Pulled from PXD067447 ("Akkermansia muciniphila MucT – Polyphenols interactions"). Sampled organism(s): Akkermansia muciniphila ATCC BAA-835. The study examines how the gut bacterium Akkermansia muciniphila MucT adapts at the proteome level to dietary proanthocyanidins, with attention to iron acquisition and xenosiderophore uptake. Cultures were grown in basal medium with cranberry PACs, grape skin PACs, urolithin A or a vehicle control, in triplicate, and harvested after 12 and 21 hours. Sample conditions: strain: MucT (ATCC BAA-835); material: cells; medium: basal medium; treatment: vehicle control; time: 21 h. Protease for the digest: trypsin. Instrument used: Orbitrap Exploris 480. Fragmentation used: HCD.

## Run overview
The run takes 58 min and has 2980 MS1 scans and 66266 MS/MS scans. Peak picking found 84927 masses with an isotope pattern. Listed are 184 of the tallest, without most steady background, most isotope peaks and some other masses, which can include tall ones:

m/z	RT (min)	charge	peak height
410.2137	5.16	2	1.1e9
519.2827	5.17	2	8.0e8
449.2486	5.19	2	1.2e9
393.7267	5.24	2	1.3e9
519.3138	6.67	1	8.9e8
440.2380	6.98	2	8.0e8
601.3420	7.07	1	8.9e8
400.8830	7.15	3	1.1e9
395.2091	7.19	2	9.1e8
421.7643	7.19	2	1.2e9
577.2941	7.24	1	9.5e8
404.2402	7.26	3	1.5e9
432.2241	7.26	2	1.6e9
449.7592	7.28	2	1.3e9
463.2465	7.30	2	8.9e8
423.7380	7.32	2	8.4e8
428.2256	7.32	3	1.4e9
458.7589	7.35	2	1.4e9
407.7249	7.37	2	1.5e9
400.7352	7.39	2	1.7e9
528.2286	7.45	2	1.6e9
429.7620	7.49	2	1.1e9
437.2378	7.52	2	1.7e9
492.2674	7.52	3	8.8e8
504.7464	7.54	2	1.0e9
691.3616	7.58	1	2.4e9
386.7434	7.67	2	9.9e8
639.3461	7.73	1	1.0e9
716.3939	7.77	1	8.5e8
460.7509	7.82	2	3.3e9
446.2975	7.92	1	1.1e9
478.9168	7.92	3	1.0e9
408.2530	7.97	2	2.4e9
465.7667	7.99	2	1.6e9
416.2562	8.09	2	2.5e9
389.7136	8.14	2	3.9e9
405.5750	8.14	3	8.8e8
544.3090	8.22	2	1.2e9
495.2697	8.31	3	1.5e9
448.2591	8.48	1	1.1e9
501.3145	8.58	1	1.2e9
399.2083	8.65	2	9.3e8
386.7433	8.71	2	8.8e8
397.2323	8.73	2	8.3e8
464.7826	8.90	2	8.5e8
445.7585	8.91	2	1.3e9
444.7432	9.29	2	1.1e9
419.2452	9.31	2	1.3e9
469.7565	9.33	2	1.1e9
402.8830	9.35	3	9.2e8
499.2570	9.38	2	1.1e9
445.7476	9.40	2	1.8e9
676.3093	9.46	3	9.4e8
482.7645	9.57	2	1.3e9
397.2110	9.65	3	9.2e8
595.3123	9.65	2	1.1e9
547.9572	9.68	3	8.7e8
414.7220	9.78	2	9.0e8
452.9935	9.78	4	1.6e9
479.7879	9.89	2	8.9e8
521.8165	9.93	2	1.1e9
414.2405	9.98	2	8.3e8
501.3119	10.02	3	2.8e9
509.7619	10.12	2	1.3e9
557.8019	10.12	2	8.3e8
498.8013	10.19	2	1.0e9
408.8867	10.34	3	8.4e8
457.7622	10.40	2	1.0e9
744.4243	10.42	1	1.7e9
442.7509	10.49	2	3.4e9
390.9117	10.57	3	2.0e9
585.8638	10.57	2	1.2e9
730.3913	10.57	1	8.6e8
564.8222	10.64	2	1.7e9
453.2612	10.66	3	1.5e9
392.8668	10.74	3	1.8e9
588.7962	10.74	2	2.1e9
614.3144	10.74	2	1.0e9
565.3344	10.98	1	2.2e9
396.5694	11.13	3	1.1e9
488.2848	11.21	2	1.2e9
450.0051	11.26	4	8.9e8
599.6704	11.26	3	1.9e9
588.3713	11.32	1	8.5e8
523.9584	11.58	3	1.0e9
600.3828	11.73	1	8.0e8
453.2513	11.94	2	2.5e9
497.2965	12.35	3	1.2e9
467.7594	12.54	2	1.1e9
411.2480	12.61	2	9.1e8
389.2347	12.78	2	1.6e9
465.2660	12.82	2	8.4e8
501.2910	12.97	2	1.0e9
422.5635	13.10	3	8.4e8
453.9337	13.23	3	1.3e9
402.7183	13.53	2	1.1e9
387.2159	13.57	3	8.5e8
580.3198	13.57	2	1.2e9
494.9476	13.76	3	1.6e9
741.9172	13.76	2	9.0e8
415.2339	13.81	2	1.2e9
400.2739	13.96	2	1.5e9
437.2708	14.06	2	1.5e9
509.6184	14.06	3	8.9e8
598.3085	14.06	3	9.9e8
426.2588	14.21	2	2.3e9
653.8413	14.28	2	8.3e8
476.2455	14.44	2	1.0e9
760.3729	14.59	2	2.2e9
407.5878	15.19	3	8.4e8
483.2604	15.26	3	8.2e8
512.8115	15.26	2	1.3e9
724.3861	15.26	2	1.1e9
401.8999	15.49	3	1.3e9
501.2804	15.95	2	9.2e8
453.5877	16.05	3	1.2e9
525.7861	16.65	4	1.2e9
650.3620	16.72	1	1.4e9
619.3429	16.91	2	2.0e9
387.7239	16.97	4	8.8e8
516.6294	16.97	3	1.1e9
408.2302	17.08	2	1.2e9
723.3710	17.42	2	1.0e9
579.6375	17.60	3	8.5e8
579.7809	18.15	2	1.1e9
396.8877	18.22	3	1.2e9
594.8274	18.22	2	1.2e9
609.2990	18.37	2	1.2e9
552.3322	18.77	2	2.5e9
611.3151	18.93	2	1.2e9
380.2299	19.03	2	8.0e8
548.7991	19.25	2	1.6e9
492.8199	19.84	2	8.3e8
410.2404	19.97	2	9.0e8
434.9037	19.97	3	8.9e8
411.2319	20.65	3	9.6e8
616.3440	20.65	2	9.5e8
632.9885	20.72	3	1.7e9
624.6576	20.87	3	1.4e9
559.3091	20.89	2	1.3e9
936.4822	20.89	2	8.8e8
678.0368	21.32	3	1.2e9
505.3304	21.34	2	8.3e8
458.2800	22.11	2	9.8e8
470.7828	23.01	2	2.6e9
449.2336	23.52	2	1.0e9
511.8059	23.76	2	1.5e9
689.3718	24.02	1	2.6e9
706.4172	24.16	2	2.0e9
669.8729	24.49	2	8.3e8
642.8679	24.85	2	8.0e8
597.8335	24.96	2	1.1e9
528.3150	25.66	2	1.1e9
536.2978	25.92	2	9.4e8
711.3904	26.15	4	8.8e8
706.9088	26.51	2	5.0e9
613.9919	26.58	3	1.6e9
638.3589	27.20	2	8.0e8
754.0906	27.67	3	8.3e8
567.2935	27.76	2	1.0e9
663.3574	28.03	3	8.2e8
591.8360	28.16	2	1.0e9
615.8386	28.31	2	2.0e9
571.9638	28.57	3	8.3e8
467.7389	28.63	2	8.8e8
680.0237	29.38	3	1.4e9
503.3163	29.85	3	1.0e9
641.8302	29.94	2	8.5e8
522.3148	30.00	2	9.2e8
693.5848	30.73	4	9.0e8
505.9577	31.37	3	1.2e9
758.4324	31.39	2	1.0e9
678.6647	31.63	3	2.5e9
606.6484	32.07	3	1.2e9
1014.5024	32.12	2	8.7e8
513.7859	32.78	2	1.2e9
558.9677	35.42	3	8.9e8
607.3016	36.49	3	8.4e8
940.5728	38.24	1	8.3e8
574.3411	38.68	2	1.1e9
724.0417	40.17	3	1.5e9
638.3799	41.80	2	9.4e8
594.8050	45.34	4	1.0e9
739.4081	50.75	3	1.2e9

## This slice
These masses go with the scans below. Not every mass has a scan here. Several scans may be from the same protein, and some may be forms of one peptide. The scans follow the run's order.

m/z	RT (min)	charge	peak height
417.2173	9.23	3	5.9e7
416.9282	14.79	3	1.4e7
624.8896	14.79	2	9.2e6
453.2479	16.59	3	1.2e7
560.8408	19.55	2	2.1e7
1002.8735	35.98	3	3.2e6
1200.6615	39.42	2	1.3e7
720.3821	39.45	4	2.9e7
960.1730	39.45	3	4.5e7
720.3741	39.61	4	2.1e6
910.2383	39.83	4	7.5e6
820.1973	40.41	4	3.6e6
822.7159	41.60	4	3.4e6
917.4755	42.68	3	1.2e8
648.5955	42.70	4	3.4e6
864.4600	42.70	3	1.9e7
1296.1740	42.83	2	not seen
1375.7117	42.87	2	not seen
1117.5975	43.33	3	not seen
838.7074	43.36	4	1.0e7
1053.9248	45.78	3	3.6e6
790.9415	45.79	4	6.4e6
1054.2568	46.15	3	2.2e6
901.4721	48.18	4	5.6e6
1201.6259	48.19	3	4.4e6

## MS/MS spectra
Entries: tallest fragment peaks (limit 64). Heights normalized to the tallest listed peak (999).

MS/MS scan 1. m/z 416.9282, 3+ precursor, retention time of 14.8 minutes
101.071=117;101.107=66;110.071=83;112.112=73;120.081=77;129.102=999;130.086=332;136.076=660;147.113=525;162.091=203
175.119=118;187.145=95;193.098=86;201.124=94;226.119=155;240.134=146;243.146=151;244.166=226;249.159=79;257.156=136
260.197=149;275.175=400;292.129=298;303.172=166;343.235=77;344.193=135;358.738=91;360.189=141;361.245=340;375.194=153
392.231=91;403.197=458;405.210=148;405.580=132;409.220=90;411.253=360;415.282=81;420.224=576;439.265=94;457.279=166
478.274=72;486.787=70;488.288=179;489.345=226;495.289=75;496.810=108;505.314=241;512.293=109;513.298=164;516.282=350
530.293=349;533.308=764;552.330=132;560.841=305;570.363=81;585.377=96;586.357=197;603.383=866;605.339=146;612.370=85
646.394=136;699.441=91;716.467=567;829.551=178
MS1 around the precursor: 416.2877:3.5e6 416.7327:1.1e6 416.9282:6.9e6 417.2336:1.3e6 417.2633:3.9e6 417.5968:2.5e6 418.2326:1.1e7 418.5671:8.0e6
Peak identities: y1+ +K (147.11), y2+ +L (260.20), y3+ +T (361.25), y4+ +K (489.35), y5+ +N (603.38), y6+ +L (716.47), y6++ (358.74), y7+ +L (829.55), y7++ (415.28), y8++ +Y (496.81), y10++ +GA (560.84), b4+ (420.22), b5+ +L (533.31), b6+ +L (646.39), b9++ +NKT (495.29), y1-H2O+ (129.10), y1-NH3+ (130.09), y3-H2O+ (343.24), y5-H2O+ (585.38), y5-NH3+ (586.36), y6-NH3+ (699.44), y10-NH3++ (552.33), b3-NH3+ (240.13), b3-H2O++ (120.08), b4-NH3+ (403.20), b5-NH3+ (516.28), a1+ (101.11), a4+ (392.23), a5+ (505.31), precursor-NH3+++ (411.25), NK internal (243.15), GAY internal (292.13), NKT internal (344.19), LNKT internal (457.28), immonium Y (136.08)
What it could be: {"KGAYLLNKTLK": 0.99}

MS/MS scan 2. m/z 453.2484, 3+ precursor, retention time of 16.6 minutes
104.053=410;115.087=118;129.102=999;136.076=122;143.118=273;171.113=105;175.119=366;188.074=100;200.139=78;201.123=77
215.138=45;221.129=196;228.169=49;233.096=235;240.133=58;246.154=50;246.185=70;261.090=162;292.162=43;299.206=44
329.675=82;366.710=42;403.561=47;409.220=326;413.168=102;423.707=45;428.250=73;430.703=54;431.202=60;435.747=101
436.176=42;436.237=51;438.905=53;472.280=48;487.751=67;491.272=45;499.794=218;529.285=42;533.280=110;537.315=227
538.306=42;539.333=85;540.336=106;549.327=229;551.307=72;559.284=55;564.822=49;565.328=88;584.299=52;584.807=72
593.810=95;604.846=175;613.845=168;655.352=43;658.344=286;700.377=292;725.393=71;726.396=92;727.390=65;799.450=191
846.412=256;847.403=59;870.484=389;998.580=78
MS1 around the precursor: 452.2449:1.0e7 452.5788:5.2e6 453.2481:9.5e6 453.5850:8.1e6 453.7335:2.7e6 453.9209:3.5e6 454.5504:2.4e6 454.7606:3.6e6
Peak identities: y1+ +R (175.12), y2+ +A (246.15), y3+ +Y (409.22), y4+ +K (537.32), y5+ +Y (700.38), y6+ +V (799.45), y7+ +A (870.48), y7++ (435.75), y8+ +K (998.58), y8++ (499.79), y9++ +V (549.33), y10++ +E (613.85), b2+ +ME (261.09), y10-H2O++ (604.85), a2+ (233.10), AV-CO internal (143.12), AV internal (171.11), KA internal (200.14), VK internal (228.17), VKA internal (299.21), EVKA internal (428.25), immonium M (104.05), immonium Y (136.08)
What it could be: {"MEVKAVYKYAR": 0.99}

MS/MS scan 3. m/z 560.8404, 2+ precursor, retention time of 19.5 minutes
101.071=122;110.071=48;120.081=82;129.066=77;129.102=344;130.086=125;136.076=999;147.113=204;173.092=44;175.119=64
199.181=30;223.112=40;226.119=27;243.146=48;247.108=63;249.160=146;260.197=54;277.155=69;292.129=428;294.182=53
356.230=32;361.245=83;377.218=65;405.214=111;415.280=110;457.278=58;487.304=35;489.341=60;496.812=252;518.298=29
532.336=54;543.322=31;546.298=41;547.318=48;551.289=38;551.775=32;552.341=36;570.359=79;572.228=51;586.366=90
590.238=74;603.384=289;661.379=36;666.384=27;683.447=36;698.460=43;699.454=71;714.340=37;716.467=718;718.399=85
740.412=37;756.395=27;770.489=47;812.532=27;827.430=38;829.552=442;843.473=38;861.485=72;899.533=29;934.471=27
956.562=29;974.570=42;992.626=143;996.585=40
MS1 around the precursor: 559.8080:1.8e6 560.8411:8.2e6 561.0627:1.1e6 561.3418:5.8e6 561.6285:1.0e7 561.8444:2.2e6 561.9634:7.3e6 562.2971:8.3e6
Relative to scan 1, this peptide measures about 128.10 Da lighter. Recurring here: scan 1's y2+, y3+, y4+, y5+, y6+, y7+, y7++ and y8++. Moved by the same mass: scan 1's b4+ to 292.13 (b3+ here), b5+ to 405.21 (b4+ here), b6+ to 518.30 (b5+ here).
Peak identities: y1+ +K (147.11), y2+ +L (260.20), y3+ +T (361.25), y4+ +K (489.34), y5+ +N (603.38), y6+ +L (716.47), y7+ +L (829.55), y7++ (415.28), y8++ +Y (496.81), b2+ +GA (129.07), b3+ +Y (292.13), b4+ +L (405.21), b5+ +L (518.30), b8+ +NKT (861.49), b9+ +L (974.57), y1-H2O+ (129.10), y1-NH3+ (130.09), y6-H2O+ (698.46), y7-NH3+ (812.53), b8-H2O+ (843.47), b9-H2O+ (956.56), a2+ (101.07), a4+ (377.22), NK internal (243.15), YL-CO internal (249.16), YL internal (277.16), LNK internal (356.23), LNKT internal (457.28), immonium Y (136.08)
What it could be: {"GAYLLNKTLK": 0.99}
Another precursor seems to contribute: HYAMSPPEAIVSRPK, charge 3, m/z 561.63; its peaks: y4+ (487.30), y5+ (586.37), b5+ (590.24), y6+ (699.45), y7+ (770.49), y8+ (899.53), y9+ (996.59)

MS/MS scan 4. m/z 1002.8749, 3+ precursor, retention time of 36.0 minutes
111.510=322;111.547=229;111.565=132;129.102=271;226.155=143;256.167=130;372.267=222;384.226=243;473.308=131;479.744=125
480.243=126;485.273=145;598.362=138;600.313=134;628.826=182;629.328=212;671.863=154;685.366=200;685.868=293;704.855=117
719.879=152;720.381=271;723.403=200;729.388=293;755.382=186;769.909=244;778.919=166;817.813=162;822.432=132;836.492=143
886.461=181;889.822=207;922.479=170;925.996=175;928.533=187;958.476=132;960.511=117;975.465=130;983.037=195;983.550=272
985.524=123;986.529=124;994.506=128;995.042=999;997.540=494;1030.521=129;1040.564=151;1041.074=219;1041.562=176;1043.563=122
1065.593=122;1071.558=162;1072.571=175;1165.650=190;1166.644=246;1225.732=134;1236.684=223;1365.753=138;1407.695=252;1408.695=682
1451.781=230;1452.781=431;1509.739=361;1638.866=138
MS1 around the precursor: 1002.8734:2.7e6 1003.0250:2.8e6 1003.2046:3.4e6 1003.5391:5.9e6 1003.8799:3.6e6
Peak identities: y3+ +PKK (372.27), y4+ +T (473.31), y6+ +SY (723.40), y7+ +L (836.49), y10+ +TDI (1165.65), y11+ +A (1236.68), y13+ +SQ (1451.78), b8+ (958.48), b8++ (479.74), b9+ +I (1071.56), b10++ +Q (600.31), b11++ +G (628.83), b12++ +L (685.37), y1-H2O+ (129.10), b13-H2O++ (719.88), b13-NH3++ (720.38), b14-NH3++ (769.91), a9+ (1043.56), b8++ isotope (480.24), b11++ isotope (629.33), b12++ isotope (685.87), b9+ isotope (1072.57), y10+ isotope (1166.64)
What it could be: {"KMRDVAQEIQGLSVSQATDILSYTPKK": 0.90}

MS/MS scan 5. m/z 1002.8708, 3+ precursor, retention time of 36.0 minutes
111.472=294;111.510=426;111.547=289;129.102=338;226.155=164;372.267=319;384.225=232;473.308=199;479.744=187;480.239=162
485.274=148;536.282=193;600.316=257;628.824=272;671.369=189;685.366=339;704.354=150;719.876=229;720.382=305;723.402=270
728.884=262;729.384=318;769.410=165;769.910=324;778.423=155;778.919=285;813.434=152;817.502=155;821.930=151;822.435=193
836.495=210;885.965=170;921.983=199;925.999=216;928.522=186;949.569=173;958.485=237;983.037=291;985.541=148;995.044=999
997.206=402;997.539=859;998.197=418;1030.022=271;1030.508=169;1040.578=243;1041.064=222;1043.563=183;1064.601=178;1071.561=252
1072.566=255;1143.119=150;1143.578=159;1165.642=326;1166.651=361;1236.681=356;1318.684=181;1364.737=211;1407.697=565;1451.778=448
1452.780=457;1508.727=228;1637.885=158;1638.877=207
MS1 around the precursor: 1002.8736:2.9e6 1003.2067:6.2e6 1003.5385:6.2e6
Same precursor as scan 4 and at about the same time. Shared peaks include scan 4's b12++, y3+, y4+, y6+, y7+, y10+, y11+ and y13+.
Peak identities: y3+ +PKK (372.27), y4+ +T (473.31), y6+ +SY (723.40), y7+ +L (836.50), y8+ +I (949.57), y9+ +D (1064.60), y10+ +T (1165.64), y11+ +A (1236.68), y12+ +Q (1364.74), y13+ +S (1451.78), y15+ +SV (1637.89), b8+ (958.49), b8++ (479.74), b9+ +I (1071.56), b9++ (536.28), b10++ +Q (600.32), b11++ +G (628.82), b12++ +L (685.37), b13++ +S (728.88), b14++ +V (778.42), b15++ +S (821.93), b16++ +Q (885.97), y1-H2O+ (129.10), b13-H2O++ (719.88), b13-NH3++ (720.38), b14-H2O++ (769.41), b14-NH3++ (769.91), b15-NH3++ (813.43), a9+ (1043.56), precursor-NH3+++ (997.21), PK internal (226.16), b13++ isotope (729.38), b14++ isotope (778.92), b15++ isotope (822.44), precursor-NH3+++ isotope (997.54), b9+ isotope (1072.57), y10+ isotope (1166.65), y13+ isotope (1452.78), y15+ isotope (1638.88)
What it could be: {"KMRDVAQEIQGLSVSQATDILSYTPKK": 0.99}

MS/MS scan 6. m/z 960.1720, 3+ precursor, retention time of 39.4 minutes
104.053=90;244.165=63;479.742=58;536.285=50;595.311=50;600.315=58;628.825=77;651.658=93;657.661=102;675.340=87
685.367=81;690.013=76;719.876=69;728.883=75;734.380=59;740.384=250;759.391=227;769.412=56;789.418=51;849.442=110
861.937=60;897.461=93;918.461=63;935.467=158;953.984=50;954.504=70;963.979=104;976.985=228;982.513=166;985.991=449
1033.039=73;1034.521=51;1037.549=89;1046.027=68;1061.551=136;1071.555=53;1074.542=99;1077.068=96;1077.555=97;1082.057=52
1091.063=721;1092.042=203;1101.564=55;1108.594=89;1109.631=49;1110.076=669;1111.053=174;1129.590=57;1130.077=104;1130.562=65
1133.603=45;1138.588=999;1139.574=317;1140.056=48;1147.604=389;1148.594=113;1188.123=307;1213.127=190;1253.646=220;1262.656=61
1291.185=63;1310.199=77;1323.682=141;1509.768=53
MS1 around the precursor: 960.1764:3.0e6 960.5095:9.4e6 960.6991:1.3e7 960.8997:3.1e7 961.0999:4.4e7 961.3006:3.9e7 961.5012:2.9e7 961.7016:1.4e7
Against scan 5, the neutral mass is about 128.10 Da lighter. Shared peaks include that scan's b8++, b9+, b9++, b10++, b11++, b12++ and b13++. Moved by the same mass: scan 5's y3+ to 244.17 (y2+ here), y6+ to 595.31 (y5+ here), y10+ to 1037.55 (y9+ here), y11+ to 1108.59 (y10+ here), y13+ to 1323.68 (y12+ here).
Peak identities: y2+ +PK (244.17), y5+ +SYT (595.31), y9+ (1037.55), y10+ +A (1108.59), y12+ +SQ (1323.68), y14+ +SV (1509.77), b8++ (479.74), b9+ +I (1071.56), b9++ (536.29), b10++ +Q (600.32), b11++ +G (628.83), b12++ +L (685.37), b13++ +S (728.88), b13-H2O++ (719.88), b14-H2O++ (769.41), b20-NH3++ (1077.56), b21-H2O++ (1133.60), precursor-NH3+++ (954.50), immonium M (104.05)
What it could be: {"KMRDVAQEIQGLSVSQATDILSYTPK": 0.90}

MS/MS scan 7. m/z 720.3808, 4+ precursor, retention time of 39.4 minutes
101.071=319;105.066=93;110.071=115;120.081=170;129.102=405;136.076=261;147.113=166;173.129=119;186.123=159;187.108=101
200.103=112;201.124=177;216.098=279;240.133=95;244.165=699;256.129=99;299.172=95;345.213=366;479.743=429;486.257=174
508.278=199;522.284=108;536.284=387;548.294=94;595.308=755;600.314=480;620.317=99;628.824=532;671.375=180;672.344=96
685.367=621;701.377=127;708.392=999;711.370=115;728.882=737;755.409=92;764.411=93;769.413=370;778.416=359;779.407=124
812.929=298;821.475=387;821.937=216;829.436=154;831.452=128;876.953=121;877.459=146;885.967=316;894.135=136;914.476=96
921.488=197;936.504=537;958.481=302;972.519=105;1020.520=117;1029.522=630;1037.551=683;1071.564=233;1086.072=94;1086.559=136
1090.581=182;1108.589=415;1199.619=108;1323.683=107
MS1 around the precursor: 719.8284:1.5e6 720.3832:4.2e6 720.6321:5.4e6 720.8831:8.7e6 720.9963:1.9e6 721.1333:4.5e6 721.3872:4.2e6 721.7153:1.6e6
The same neutral mass as scan 6, in a different charge state and at about the same time. Shared peaks include that scan's b11++, b12++, b13++, y2+, y5+, y9+, y10+ and y12+.
Peak identities: y1+ +K (147.11), y2+ +P (244.17), y3+ +T (345.21), y4+ +Y (508.28), y5+ +S (595.31), y6+ +L (708.39), y7+ +I (821.48), y8+ +D (936.50), y9+ +T (1037.55), y10+ +A (1108.59), y12+ +SQ (1323.68), b6+ (701.38), b7+ +Q (829.44), b8+ +E (958.48), b8++ (479.74), b9+ +I (1071.56), b9++ (536.28), b10+ +Q (1199.62), b10++ (600.31), b11++ +G (628.82), b12++ +L (685.37), b13++ +S (728.88), b13+++ (486.26), b14++ +V (778.42), b15++ +S (821.94), b15+++ (548.29), b16++ +Q (885.97), b17++ +A (921.49), b19++ +TD (1029.52), y1-H2O+ (129.10), y9-NH3+ (1020.52), y10-H2O+ (1090.58), b11-NH3++ (620.32), b14-H2O++ (769.41), b15-H2O++ (812.93), b16-H2O++ (876.95), LS-CO internal (173.13), SV internal (187.11), AQ internal (200.10), LS internal (201.12), SQ internal (216.10), VAQ internal (299.17), immonium Q (101.07), immonium Y (136.08), b16-H2O++ isotope (877.46)
What it could be: {"KMRDVAQEIQGLSVSQATDILSYTPK": 0.99}

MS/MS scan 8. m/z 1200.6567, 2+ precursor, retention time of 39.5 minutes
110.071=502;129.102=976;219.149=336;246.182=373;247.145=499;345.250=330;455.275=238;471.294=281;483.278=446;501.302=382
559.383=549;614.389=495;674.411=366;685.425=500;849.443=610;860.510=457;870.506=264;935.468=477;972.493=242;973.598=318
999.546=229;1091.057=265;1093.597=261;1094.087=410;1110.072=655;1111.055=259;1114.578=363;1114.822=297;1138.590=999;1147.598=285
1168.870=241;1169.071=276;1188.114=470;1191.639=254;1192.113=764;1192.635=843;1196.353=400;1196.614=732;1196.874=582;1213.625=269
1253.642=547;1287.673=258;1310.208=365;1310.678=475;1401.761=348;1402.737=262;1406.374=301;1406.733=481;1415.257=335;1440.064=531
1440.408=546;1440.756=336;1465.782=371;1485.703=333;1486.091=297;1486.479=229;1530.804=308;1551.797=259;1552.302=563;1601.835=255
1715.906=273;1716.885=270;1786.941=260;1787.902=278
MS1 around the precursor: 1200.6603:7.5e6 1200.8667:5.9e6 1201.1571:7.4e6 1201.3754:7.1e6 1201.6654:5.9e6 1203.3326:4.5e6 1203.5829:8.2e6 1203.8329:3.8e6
Peak identities: y2+ +VK (246.18), y3+ +V (345.25), y5+ +TL (559.38), y6+ +D (674.41), y8+ +SV (860.51), y9+ +L (973.60), y13+ (1401.76), y14+ +E (1530.80), y15+ +A (1601.84), y21++ (1093.60), b5+ (501.30), b6+ +L (614.39), b7+ +A (685.43), b9+ +NA (870.51), b10+ +E (999.55), y1-H2O+ (129.10), y16-H2O++ (849.44), precursor-H2O++ (1191.64)
What it could be: {"TLKSALANAENNAELSVDTLVVK": 0.99}

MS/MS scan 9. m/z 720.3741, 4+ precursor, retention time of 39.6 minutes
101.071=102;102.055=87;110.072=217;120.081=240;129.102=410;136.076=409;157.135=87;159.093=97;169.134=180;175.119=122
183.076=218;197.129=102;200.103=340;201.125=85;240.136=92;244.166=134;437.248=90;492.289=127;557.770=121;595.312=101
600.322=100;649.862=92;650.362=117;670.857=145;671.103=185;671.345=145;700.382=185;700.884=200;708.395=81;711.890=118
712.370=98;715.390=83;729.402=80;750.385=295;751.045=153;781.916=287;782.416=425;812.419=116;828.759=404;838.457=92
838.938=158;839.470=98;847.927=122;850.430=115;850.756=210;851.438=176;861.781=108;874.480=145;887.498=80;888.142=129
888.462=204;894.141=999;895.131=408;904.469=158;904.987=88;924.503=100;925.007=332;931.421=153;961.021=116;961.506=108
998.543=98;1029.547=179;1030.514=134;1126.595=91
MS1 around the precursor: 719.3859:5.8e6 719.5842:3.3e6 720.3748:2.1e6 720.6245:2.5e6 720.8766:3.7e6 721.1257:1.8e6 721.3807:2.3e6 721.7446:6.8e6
Peak identities: y1+ +R (175.12), y8++ (492.29), y10++ +TD (600.32), y11++ +V (649.86), y12++ +T (700.38), y13++ +Y (781.92), y14++ +L (838.46), y16++ +TA (924.50), b9+ (931.42), a2+ (157.14), immonium E (102.06), immonium Y (136.08), y11++ isotope (650.36), y12++ isotope (700.88), y13++ isotope (782.42), y16++ isotope (925.01)
What it could be: {"LAEKGDMDAVTALYTVTDLPEAELRR selected as M+1": 0.90}

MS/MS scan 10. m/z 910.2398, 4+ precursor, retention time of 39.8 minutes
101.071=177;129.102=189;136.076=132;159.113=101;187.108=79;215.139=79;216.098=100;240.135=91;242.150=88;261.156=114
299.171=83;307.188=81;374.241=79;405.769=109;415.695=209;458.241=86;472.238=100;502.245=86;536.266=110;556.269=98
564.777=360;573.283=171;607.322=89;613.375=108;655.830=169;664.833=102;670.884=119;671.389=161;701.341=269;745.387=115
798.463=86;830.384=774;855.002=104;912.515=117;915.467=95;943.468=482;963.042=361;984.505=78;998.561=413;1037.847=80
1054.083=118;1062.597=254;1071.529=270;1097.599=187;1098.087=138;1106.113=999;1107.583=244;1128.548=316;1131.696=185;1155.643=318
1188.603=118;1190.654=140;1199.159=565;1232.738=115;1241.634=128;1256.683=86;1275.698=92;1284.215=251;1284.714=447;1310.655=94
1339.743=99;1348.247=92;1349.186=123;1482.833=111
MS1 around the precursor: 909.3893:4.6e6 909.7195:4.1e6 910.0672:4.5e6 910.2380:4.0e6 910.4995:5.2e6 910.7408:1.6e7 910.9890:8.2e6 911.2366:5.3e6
Peak identities: y2+ +NK (261.16), y3+ +L (374.24), y10+ (1131.70), y11+ +T (1232.74), y13+ +SY (1482.83), y14++ +L (798.46), y15++ +I (855.00), y16++ +D (912.52), y17++ +T (963.04), y18++ +A (998.56), y19++ +Q (1062.60), y20++ +S (1106.11), y21++ +V (1155.64), y22++ +S (1199.16), y24++ +GL (1284.22), y25++ +Q (1348.25), b4+ (502.25), b5+ +A (573.28), b6+ +Q (701.34), b7+ +E (830.38), b7++ (415.70), b8+ +I (943.47), b8++ (472.24), b9+ +Q (1071.53), b9++ (536.27), b10+ +G (1128.55), b10++ (564.78), b11+ +L (1241.63), b12++ +S (664.83), y1-H2O+ (129.10), y19-NH3++ (1054.08), y20-NH3++ (1097.60), y22-NH3++ (1190.65), y24-NH3++ (1275.70), b10-NH3++ (556.27), b12-H2O+ (1310.66), b12-H2O++ (655.83), a8+ (915.47), SV-CO internal (159.11), SV internal (187.11), SQ internal (216.10), IQ internal (242.15), VAQ internal (299.17), immonium Q (101.07), immonium Y (136.08), y24++ isotope (1284.71)
What it could be: {"MRDVAQEIQGLSVSQATDILSYTPKKGAYLLNK": 0.99}

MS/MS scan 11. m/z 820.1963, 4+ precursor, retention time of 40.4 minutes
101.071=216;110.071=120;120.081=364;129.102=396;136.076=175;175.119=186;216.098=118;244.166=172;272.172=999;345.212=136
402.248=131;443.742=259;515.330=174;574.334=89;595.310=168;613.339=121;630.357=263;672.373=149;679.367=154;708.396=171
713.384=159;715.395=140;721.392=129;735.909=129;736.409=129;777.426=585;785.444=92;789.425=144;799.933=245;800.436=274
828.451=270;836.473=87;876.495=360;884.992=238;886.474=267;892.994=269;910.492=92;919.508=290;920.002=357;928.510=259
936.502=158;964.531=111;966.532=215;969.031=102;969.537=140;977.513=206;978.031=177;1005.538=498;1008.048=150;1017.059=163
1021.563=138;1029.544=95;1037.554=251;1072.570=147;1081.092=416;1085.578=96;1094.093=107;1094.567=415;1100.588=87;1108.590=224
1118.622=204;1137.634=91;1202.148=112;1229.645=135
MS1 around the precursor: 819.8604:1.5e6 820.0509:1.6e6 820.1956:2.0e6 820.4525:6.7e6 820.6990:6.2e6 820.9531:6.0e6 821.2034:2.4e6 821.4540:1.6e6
Against scan 6, this peptide measures about 399.26 Da heavier. Shared peaks include scan 6's y2+, y5+, y9+ and y10+. Moved by the same mass, divided by the ion's charge: scan 6's b8++ to 679.37 (b12++ here), b9++ to 735.91 (b13++ here), b10++ to 799.93 (b14++ here), b11++ to 828.45 (b15++ here), b12++ to 884.99 (b16++ here).
Peak identities: y2+ +PK (244.17), y3+ +T (345.21), y5+ +SY (595.31), y6+ +L (708.40), y8+ +DI (936.50), y9+ +T (1037.55), y10+ +A (1108.59), b12++ (679.37), b13++ +I (735.91), b14++ +Q (799.93), b15++ +G (828.45), b16++ +L (884.99), b17++ +S (928.51), b18++ +V (978.03), b19++ +S (1021.56), b20++ +Q (1085.58), y1-H2O+ (129.10), b17-H2O++ (919.51), b17-NH3++ (920.00), b18-H2O++ (969.03), b18-NH3++ (969.54), immonium Q (101.07), immonium Y (136.08), b13++ isotope (736.41), b14++ isotope (800.44)
What it could be: {"ISAKKMRDVAQEIQGLSVSQATDILSYTPK": 0.99}

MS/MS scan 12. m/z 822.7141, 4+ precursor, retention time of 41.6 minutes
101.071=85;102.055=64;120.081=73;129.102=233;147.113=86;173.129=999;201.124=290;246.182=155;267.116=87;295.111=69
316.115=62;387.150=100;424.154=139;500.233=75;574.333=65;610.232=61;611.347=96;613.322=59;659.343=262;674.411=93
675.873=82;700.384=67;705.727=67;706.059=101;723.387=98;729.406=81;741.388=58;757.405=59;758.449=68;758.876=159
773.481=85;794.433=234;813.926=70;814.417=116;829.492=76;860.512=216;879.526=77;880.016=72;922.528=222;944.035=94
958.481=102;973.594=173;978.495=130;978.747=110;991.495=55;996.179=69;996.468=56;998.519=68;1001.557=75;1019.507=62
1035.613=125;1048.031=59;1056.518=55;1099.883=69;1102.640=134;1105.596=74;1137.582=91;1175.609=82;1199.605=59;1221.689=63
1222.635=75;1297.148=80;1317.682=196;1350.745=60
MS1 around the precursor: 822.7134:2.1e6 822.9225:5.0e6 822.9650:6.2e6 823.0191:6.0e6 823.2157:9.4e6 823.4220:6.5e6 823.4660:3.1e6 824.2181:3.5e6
Against scan 8, this peptide measures about 887.53 Da heavier. The peaks in common include that scan's y2+, y6+, y8+ and y9+.
Peak identities: y1+ +K (147.11), y2+ +V (246.18), y3++ +V (173.13), y6+ +DTL (674.41), y7+ +V (773.48), y8+ +S (860.51), y9+ +L (973.59), b17++ (879.53), b18++ +E (944.04), b20+++ +NN (705.73), b21+++ +A (729.41), y1-H2O+ (129.10), b3-H2O++ (120.08), immonium E (102.06), b20+++ isotope (706.06)
What it could be: {"KGAYLLNKTLKSALANAENNAELSVDTLVVK": 0.90}
Another precursor seems to contribute: YMEWLKAFWSRK, charge 2, m/z 822.92; its peaks: b2+ (295.11), b3+ (424.15), b4+ (610.23), y6+ (794.43), y7+ (922.53), y8+ (1035.61), y9+ (1221.69)

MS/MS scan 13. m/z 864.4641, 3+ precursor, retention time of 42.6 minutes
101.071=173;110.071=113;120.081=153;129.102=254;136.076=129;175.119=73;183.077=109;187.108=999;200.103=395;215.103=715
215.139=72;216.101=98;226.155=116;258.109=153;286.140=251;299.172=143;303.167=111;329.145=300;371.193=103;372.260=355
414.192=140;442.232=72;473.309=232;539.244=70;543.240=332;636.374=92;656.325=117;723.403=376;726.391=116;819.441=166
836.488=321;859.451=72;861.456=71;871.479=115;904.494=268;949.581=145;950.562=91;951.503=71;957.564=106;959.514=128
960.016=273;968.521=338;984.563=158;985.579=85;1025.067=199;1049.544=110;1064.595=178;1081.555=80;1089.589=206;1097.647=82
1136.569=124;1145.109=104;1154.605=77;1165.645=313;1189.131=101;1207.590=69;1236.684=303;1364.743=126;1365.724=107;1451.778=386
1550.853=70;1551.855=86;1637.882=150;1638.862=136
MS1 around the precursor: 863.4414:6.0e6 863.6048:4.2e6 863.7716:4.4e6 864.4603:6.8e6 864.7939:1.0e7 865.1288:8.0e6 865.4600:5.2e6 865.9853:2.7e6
Relative to scan 5, this peptide measures about 415.22 Da lighter. The peaks in common include that scan's y7+, y8+, y9+, y10+, y11+, y12+, y13+ and y15+. Moved by the same mass: that scan's b9+ to 656.33 (b6+ here).
Peak identities: y3+ +PKK (372.26), y4+ +T (473.31), y5+ +Y (636.37), y6+ +S (723.40), y7+ +L (836.49), y8+ +I (949.58), y9+ +D (1064.60), y10+ +T (1165.65), y11+ +A (1236.68), y12+ +Q (1364.74), y13+ +S (1451.78), y13++ (726.39), y14+ +V (1550.85), y15+ +S (1637.88), y15++ (819.44), y17++ +GL (904.49), y18++ +Q (968.52), y19++ +I (1025.07), y20++ +E (1089.59), y22++ +AQ (1189.13), b2+ +DV (215.10), b3+ +A (286.14), b5+ +QE (543.24), b6+ +I (656.33), y1-H2O+ (129.10), y18-H2O++ (959.51), y18-NH3++ (960.02), y21-NH3++ (1145.11), a2+ (187.11), AQ internal (200.10), PK internal (226.16), QE internal (258.11), VAQ internal (299.17), AQE internal (329.15), QEI internal (371.19), AQEI internal (442.23), immonium Q (101.07), immonium Y (136.08), y14+ isotope (1551.86)
What it could be: {"DVAQEIQGLSVSQATDILSYTPKK": 0.90}

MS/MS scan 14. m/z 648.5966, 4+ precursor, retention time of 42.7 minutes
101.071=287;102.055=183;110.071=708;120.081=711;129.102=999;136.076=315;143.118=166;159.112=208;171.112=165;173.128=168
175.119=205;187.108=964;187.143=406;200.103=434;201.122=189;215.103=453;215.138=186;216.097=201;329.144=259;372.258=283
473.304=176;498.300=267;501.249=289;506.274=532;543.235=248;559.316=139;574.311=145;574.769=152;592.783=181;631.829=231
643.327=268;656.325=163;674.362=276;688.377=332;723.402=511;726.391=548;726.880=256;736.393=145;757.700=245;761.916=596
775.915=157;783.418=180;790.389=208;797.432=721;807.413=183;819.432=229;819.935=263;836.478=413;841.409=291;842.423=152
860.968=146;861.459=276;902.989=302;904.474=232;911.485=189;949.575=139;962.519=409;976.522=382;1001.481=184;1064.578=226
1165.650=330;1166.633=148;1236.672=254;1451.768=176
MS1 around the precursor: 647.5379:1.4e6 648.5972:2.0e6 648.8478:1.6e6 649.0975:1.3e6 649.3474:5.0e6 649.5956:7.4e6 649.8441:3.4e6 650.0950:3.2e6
Same neutral mass as scan 13, at another charge and at about the same time. Recurring here: scan 13's y8+, y9+, y10+, y11+, y13+, y13++, y15++ and y17++.
Peak identities: y3+ +PKK (372.26), y4+ +T (473.30), y6+ +SY (723.40), y7+ +L (836.48), y8+ +I (949.58), y9+ +D (1064.58), y10+ +T (1165.65), y11+ +A (1236.67), y13+ +SQ (1451.77), y13++ (726.39), y14++ +V (775.92), y15++ +S (819.43), y17++ +GL (904.47), b2+ +DV (215.10), b5+ +AQE (543.24), b6+ +I (656.33), b8+ +QG (841.41), y1-H2O+ (129.10), y10-H2O++ (574.31), y12-NH3++ (674.36), a2+ (187.11), AQE internal (329.14), immonium Q (101.07), immonium E (102.06), immonium Y (136.08), y15++ isotope (819.94)
What it could be: {"DVAQEIQGLSVSQATDILSYTPKK": 0.99}

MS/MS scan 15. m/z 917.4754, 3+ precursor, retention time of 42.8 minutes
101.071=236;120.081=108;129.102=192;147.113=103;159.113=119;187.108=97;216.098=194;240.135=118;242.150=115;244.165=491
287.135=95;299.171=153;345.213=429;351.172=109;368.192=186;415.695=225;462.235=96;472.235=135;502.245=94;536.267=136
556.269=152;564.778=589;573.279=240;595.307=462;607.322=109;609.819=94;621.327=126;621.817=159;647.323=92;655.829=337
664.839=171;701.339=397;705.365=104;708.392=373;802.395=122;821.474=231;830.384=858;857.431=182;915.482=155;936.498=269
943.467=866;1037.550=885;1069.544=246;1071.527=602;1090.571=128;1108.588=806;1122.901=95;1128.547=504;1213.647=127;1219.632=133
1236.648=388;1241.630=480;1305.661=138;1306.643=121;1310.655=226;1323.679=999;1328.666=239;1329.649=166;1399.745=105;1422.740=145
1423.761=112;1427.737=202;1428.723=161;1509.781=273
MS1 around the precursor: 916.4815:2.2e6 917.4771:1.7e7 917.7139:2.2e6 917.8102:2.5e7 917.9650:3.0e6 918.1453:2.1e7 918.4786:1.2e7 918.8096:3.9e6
Compared with scan 7, the neutral mass is about 128.09 Da lighter. Shared peaks include that scan's y3+, y5+, y6+, y7+, y8+, y9+, y10+ and y12+. Moved by the same mass, divided by the ion's charge: scan 7's b6+ to 573.28 (b5+ here), b7+ to 701.34 (b6+ here), b8+ to 830.38 (b7+ here), b8++ to 415.70 (b7++ here), b9+ to 943.47 (b8+ here).
Peak identities: y1+ +K (147.11), y2+ +P (244.17), y3+ +T (345.21), y5+ +SY (595.31), y6+ +L (708.39), y7+ +I (821.47), y8+ +D (936.50), y9+ +T (1037.55), y10+ +A (1108.59), y11+ +Q (1236.65), y12+ +S (1323.68), y13+ +V (1422.74), y14+ +S (1509.78), b4+ (502.25), b5+ +A (573.28), b6+ +Q (701.34), b6++ (351.17), b7+ +E (830.38), b7++ (415.70), b8+ +I (943.47), b8++ (472.24), b9+ +Q (1071.53), b9++ (536.27), b10+ +G (1128.55), b10++ (564.78), b11+ +L (1241.63), b11++ (621.33), b12+ +S (1328.67), b12++ (664.84), b13+ +V (1427.74), b16++ +SQA (857.43), y1-H2O+ (129.10), y10-H2O+ (1090.57), y11-NH3+ (1219.63), y11-H2O++ (609.82), y12-H2O+ (1305.66), y12-NH3+ (1306.64), b10-NH3++ (556.27), b12-H2O+ (1310.66), b12-H2O++ (655.83), b13-H2O++ (705.37), b20-H2O++ (1069.54), a13+ (1399.75), SV-CO internal (159.11), SV internal (187.11), SQ internal (216.10), IQ internal (242.15), SQA internal (287.14), VAQ internal (299.17), immonium Q (101.07)
What it could be: {"MRDVAQEIQGLSVSQATDILSYTPK": 0.99}

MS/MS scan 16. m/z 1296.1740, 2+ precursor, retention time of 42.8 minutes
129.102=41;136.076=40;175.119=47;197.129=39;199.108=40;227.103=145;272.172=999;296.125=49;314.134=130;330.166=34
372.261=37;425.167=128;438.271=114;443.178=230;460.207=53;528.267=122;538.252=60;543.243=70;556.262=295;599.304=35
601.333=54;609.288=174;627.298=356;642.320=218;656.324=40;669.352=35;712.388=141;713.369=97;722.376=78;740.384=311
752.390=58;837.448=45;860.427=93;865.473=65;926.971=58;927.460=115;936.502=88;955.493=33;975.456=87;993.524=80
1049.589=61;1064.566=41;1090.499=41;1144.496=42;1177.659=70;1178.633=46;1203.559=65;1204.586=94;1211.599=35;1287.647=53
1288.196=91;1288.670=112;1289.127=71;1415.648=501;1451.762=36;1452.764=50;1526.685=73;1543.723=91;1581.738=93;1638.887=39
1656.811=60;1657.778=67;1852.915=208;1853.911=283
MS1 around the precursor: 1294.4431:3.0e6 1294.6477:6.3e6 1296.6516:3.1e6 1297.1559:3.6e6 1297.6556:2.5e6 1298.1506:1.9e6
Same neutral mass as scan 14, in a different charge state and at about the same time. The peaks in common include scan 14's b5+, b6+, y3+ and y13+.
Peak identities: y3+ +PKK (372.26), y13+ (1451.76), b5+ (543.24), b6+ +I (656.32), y1-H2O+ (129.10), precursor-NH3++ (1287.65), immonium Y (136.08), y13+ isotope (1452.76)
What it could be: {"DVAQEIQGLSVSQATDILSYTPKK": 0.60, "another sequence or form": 0.40}
Another precursor seems to contribute: ALPESELPVLQPDLDDFAPTGDPR, charge 2, m/z 1296.65; its peaks: y1+ (175.12), y2+ (272.17), b6+ (627.30), y6+ (642.32), b7+ (740.38), y8+ (860.43), b9+ (936.50), y9+ (975.46), b10+ (1049.59), y11+ (1203.56), y13+ (1415.65), y17+ (1852.92)

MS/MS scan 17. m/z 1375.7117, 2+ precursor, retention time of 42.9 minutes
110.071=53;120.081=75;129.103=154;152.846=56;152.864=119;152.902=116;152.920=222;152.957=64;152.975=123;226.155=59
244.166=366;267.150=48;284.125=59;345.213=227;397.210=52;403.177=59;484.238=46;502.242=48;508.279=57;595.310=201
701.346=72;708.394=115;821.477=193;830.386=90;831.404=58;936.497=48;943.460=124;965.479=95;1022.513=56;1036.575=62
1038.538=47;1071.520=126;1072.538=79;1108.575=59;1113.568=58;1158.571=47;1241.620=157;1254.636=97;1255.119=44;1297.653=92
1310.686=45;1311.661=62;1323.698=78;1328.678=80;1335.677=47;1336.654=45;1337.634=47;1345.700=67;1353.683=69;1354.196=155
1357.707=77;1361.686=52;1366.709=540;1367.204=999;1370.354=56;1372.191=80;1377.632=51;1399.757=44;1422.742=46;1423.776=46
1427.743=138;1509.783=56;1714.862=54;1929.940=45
The same neutral mass as scan 15, at another charge and at about the same time. The peaks in common include scan 15's y5+, y6+, y7+, y8+, y10+, y12+, y13+ and y14+.
Peak identities: y2+ +PK (244.17), y3+ +T (345.21), y4+ +Y (508.28), y5+ +S (595.31), y6+ +L (708.39), y7+ +I (821.48), y8+ +D (936.50), y10+ +AT (1108.58), y12+ +SQ (1323.70), y13+ +V (1422.74), y14+ +S (1509.78), b3+ +MRD (403.18), b4+ +V (502.24), b6+ +AQ (701.35), b7+ +E (830.39), b8+ +I (943.46), b9+ +Q (1071.52), b11+ +GL (1241.62), b12+ +S (1328.68), b13+ +V (1427.74), b18+ (1929.94), b18++ (965.48), y1-H2O+ (129.10), y2-H2O+ (226.16), b4-H2O+ (484.24), b12-NH3+ (1311.66), b21-NH3++ (1113.57), precursor-H2O++ (1366.71), precursor-NH3++ (1367.20)
What it could be: {"MRDVAQEIQGLSVSQATDILSYTPK": 0.99}

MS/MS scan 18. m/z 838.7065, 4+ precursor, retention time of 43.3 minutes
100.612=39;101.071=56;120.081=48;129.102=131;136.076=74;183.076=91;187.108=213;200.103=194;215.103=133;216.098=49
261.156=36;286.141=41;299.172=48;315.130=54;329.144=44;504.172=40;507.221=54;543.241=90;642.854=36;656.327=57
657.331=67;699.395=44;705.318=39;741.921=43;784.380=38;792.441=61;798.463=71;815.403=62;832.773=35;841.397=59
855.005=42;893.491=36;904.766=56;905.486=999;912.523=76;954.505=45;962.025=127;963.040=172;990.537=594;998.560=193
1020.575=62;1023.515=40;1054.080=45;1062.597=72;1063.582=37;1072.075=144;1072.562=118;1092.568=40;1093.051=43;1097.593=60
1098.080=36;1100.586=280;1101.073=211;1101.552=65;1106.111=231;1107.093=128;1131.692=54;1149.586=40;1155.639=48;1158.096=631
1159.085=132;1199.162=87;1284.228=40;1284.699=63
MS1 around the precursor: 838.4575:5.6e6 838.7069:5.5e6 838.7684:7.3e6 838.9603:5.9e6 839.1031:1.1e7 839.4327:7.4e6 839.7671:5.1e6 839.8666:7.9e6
Peak identities: y2+ +NK (261.16), y10+ (1131.69), y13++ +SYT (741.92), y14++ +L (798.46), y15++ +I (855.01), y16++ +D (912.52), y17++ +T (963.04), y18++ +A (998.56), y19++ +Q (1062.60), y20++ +S (1106.11), y21++ +V (1155.64), y22++ +S (1199.16), y24++ +GL (1284.23), b2+ +DV (215.10), b3+ +A (286.14), b5+ +QE (543.24), b6+ +I (656.33), b7+ +Q (784.38), b8+ +G (841.40), b9+ +L (954.51), y1-H2O+ (129.10), y19-NH3++ (1054.08), y20-NH3++ (1097.59), b10-H2O+ (1023.52), a2+ (187.11), VAQ internal (299.17), AQE internal (329.14), immonium Q (101.07), immonium Y (136.08), b6+ isotope (657.33)
What it could be: {"DVAQEIQGLSVSQATDILSYTPKKGAYLLNK selected as M+1": 0.99}

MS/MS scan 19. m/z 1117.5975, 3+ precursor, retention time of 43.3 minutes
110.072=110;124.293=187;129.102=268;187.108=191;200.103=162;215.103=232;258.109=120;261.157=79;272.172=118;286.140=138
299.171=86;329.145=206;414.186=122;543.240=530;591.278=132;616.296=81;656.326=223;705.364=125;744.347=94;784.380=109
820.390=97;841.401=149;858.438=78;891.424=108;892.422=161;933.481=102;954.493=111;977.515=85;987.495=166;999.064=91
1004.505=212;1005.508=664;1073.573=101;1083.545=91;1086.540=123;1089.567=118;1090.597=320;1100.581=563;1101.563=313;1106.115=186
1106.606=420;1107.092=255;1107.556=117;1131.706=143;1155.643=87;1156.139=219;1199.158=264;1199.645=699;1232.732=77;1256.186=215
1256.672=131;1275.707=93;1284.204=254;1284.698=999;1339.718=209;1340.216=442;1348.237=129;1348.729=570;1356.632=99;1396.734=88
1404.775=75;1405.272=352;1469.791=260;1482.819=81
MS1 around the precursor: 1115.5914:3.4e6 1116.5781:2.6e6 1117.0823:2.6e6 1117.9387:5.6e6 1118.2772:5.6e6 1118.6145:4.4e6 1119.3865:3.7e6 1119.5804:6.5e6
Compared with scan 10, the neutral mass is about 287.16 Da lighter. Recurring here: that scan's y10+, y11+, y13+, y20++, y21++, y22++, y24++ and y25++. Shifted by that mass: scan 10's b9+ to 784.38 (b7+ here), b10+ to 841.40 (b8+ here), b11+ to 954.49 (b9+ here).
Peak identities: y2+ +NK (261.16), y10+ (1131.71), y11+ +T (1232.73), y13+ +SY (1482.82), y20++ (1106.12), y21++ +V (1155.64), y22++ +S (1199.16), y24++ +GL (1284.20), y25++ +Q (1348.24), y26++ +I (1404.78), b2+ +DV (215.10), b3+ +A (286.14), b5+ +QE (543.24), b6+ +I (656.33), b7+ +Q (784.38), b8+ +G (841.40), b9+ +L (954.49), y1-H2O+ (129.10), y24-NH3++ (1275.71), y25-NH3++ (1339.72), a2+ (187.11), VAQ internal (299.17), AQE internal (329.15), y21++ isotope (1156.14), y25-NH3++ isotope (1340.22)
What it could be: {"DVAQEIQGLSVSQATDILSYTPKKGAYLLNK": 0.90}

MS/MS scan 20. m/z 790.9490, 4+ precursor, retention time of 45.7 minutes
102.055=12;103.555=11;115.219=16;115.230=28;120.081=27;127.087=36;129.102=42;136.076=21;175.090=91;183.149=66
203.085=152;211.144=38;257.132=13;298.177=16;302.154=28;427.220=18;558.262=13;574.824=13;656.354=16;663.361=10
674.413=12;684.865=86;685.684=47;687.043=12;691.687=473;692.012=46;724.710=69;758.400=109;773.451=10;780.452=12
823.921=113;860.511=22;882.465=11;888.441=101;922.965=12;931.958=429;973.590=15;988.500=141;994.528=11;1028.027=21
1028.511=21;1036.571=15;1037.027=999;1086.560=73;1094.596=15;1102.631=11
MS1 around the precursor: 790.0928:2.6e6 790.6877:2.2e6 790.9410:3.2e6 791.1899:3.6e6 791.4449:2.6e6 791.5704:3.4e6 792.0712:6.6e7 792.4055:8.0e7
Peak identities: y6+ (674.41), y8+ +SV (860.51), y9+ +L (973.59), y10+ +E (1102.63), b15++ (780.45), b19++ (994.53), b19+++ (663.36), b20+++ +A (687.04), y1-H2O+ (129.10), immonium E (102.06), immonium Y (136.08)
What it could be: {"GAYLLNKTLKSALAN(deam)AENNAELSVDTLVVK": 0.20, "GAYLLN(deam)KTLKSALANAENNAELSVDTLVVK": 0.20, "GAYLLNKTLKSALANAENNAELSVDTLVVK selected as M+1": 0.10, "GAYLLNKTLKSALANAENN(deam)AELSVDTLVVK": 0.05, "another sequence or form": 0.45}
Either deamidation, or the instrument picked a heavier isotope.

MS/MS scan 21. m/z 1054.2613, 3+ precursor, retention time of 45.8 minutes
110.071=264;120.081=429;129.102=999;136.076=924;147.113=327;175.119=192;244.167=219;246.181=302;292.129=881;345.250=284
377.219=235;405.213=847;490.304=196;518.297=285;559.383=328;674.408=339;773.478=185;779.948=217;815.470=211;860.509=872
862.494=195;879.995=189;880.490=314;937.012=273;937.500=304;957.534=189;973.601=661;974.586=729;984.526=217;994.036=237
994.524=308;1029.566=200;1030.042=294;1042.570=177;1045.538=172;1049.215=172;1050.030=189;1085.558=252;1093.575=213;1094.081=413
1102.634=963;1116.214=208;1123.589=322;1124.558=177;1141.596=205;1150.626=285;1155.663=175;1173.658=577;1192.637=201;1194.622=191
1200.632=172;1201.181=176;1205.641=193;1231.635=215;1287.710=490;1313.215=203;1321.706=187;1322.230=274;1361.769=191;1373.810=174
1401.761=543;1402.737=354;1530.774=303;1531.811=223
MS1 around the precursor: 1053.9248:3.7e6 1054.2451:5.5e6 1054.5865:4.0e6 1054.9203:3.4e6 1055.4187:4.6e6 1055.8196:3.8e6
Peak identities: y1+ +K (147.11), y2+ +V (246.18), y3+ +V (345.25), y5+ +TL (559.38), y6+ +D (674.41), y7+ +V (773.48), y8+ +S (860.51), y9+ +L (973.60), y10+ +E (1102.63), y11+ +A (1173.66), y12+ +N (1287.71), y13+ +N (1401.76), y14+ +E (1530.77), y21++ (1093.58), y23++ +TL (1200.63), y25++ +NK (1321.71), b3+ +GAY (292.13), b4+ +L (405.21), b5+ +L (518.30), b9+ (974.59), b13+ (1373.81), b15++ +AN (779.95), b16++ +A (815.47), b17++ +E (880.00), b18++ +N (937.01), b19++ +N (994.04), b20++ +A (1029.57), b21++ +E (1094.08), b22++ +L (1150.63), y1-H2O+ (129.10), y11-H2O+ (1155.66), y25-NH3++ (1313.22), b9-NH3+ (957.53), b21-NH3++ (1085.56), b22-H2O++ (1141.60), a4+ (377.22), a5+ (490.30), immonium Y (136.08), b17++ isotope (880.49)
What it could be: {"GAYLLNKTLKSALANAENNAELSVDTLVVK selected as M+1": 0.85, "another sequence or form": 0.15}

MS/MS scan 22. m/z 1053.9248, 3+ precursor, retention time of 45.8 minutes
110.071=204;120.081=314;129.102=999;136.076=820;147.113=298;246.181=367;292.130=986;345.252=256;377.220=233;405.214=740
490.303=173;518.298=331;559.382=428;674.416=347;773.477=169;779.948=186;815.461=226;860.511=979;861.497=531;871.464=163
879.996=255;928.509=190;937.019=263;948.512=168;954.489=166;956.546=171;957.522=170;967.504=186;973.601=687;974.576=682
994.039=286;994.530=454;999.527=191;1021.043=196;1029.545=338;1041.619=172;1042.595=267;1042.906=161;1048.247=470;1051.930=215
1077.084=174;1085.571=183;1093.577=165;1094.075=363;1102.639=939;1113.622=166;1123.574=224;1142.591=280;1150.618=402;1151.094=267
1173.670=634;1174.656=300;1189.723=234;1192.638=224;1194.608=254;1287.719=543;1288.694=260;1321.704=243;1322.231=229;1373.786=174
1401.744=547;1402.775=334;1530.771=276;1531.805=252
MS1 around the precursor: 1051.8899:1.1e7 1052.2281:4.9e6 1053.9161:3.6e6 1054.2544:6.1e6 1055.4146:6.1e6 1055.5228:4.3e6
Compared with scan 12, this peptide measures about 128.07 Da lighter. The peaks in common include scan 12's y1+, y2+, y6+, y7+, y8+ and y9+. Shifted by that mass, divided by the ion's charge: scan 12's b18++ to 880.00 (b17++ here).
Peak identities: y1+ +K (147.11), y2+ +V (246.18), y3+ +V (345.25), y5+ +TL (559.38), y6+ +D (674.42), y7+ +V (773.48), y8+ +S (860.51), y9+ +L (973.60), y10+ +E (1102.64), y11+ +A (1173.67), y12+ +N (1287.72), y13+ +N (1401.74), y14+ +E (1530.77), y21++ (1093.58), y25++ (1321.70), b3+ +GAY (292.13), b4+ +L (405.21), b5+ +L (518.30), b8+ +NKT (861.50), b9+ +L (974.58), b15++ (779.95), b16++ +A (815.46), b17++ +E (880.00), b18++ +N (937.02), b19++ +N (994.04), b20++ +A (1029.55), b21++ +E (1094.08), b22++ +L (1150.62), y1-H2O+ (129.10), b9-H2O+ (956.55), b9-NH3+ (957.52), b17-NH3++ (871.46), b18-NH3++ (928.51), b20-NH3++ (1021.04), b21-NH3++ (1085.57), a4+ (377.22), a5+ (490.30), precursor-NH3+++ (1048.25), immonium Y (136.08)
What it could be: {"GAYLLNKTLKSALANAENNAELSVDTLVVK": 0.90}

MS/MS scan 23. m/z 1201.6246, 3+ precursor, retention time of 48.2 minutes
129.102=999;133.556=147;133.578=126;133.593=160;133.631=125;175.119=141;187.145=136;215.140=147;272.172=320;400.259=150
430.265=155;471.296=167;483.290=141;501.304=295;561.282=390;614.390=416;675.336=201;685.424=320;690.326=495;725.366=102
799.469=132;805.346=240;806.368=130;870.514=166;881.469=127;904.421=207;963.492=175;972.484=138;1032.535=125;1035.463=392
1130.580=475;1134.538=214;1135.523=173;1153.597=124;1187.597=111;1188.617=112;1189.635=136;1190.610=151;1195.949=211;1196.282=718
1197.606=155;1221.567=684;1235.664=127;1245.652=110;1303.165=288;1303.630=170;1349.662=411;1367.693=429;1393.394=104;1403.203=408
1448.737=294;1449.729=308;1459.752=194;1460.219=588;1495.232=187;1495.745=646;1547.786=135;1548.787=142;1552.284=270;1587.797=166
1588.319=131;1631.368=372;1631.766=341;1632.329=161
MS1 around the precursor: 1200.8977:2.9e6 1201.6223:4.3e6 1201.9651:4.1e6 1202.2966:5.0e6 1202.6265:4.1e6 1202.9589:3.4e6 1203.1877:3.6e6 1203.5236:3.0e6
Relative to scan 8, the neutral mass is about 1202.55 Da heavier. The peaks in common include scan 8's b5+, b6+, b7+ and b9+. Moved by the same mass: that scan's y2+ to 1448.74 (y13+ here), y3+ to 1547.79 (y14+ here).
Peak identities: y1+ +R (175.12), y5+ (561.28), y6+ +E (690.33), y7+ +D (805.35), y8+ +V (904.42), y9+ +M (1035.46), y10+ +V (1134.54), y11+ +S (1221.57), y12+ +K (1349.66), y12++ (675.34), y13+ +V (1448.74), y14+ +V (1547.79), y16++ +TL (881.47), y22++ (1188.62), y23++ +N (1245.65), y28++ (1495.23), b2+ +TL (215.14), b4+ +KS (430.27), b5+ +A (501.30), b6+ +L (614.39), b7+ +A (685.42), b8+ +N (799.47), b9+ +A (870.51), b5-H2O+ (483.29), b19-NH3++ (963.49), a2+ (187.15), precursor-NH3+++ (1195.95), LKSA internal (400.26), precursor-NH3+++ isotope (1196.28), y13+ isotope (1449.73), y28++ isotope (1495.75), y14+ isotope (1548.79)
What it could be: {"TLKSALANAENNAELSVDTLVVKSVMVDEGPTMR": 0.99}

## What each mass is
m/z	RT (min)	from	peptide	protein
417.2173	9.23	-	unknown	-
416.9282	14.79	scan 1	KGAYLLNKTLK	rplV
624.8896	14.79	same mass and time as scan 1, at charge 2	KGAYLLNKTLK	rplV
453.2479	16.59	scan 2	MEVKAVYKYAR	rplV
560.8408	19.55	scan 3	GAYLLNKTLK	rplV
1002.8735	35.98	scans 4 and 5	KMRDVAQEIQGLSVSQATDILSYTPKK	rplV
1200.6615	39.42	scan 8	TLKSALANAENNAELSVDTLVVK	rplV
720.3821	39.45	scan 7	KMRDVAQEIQGLSVSQATDILSYTPK	rplV
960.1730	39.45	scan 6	KMRDVAQEIQGLSVSQATDILSYTPK	rplV
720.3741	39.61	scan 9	LAEKGDMDAVTALYTVTDLPEAELRR selected as M+1	-
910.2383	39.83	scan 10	MRDVAQEIQGLSVSQATDILSYTPKKGAYLLNK	rplV
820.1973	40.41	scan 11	ISAKKMRDVAQEIQGLSVSQATDILSYTPK	rplV
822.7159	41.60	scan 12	KGAYLLNKTLKSALANAENNAELSVDTLVVK	rplV
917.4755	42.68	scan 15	MRDVAQEIQGLSVSQATDILSYTPK	rplV
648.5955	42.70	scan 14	DVAQEIQGLSVSQATDILSYTPKK	rplV
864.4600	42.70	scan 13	DVAQEIQGLSVSQATDILSYTPKK	rplV
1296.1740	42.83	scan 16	DVAQEIQGLSVSQATDILSYTPKK (uncertain)	rplV, if the peptide is right
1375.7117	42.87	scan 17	MRDVAQEIQGLSVSQATDILSYTPK	rplV
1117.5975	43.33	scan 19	DVAQEIQGLSVSQATDILSYTPKKGAYLLNK	rplV
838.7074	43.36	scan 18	DVAQEIQGLSVSQATDILSYTPKKGAYLLNK selected as M+1	rplV
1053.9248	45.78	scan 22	GAYLLNKTLKSALANAENNAELSVDTLVVK	rplV
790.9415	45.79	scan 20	GAYLLNKTLKSALAN(deam)AENNAELSVDTLVVK (only a guess)	rplV, if the peptide is right
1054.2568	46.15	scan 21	GAYLLNKTLKSALANAENNAELSVDTLVVK selected as M+1	rplV
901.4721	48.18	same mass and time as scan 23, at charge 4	TLKSALANAENNAELSVDTLVVKSVMVDEGPTMR	rplV
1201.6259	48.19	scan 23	TLKSALANAENNAELSVDTLVVKSVMVDEGPTMR	rplV

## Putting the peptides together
- Scans 1, 2, 3, 4, 5, 6, 7, 8, 10, 11, 12, 13, 14, 15, 17, 18, 19, 21, 22 and 23: 14 peptides of Large ribosomal subunit protein uL22 (rplV, B2UMT4). These scans cover residues 1-83 of its 112 residues. Scans 16 and 20 may belong here too.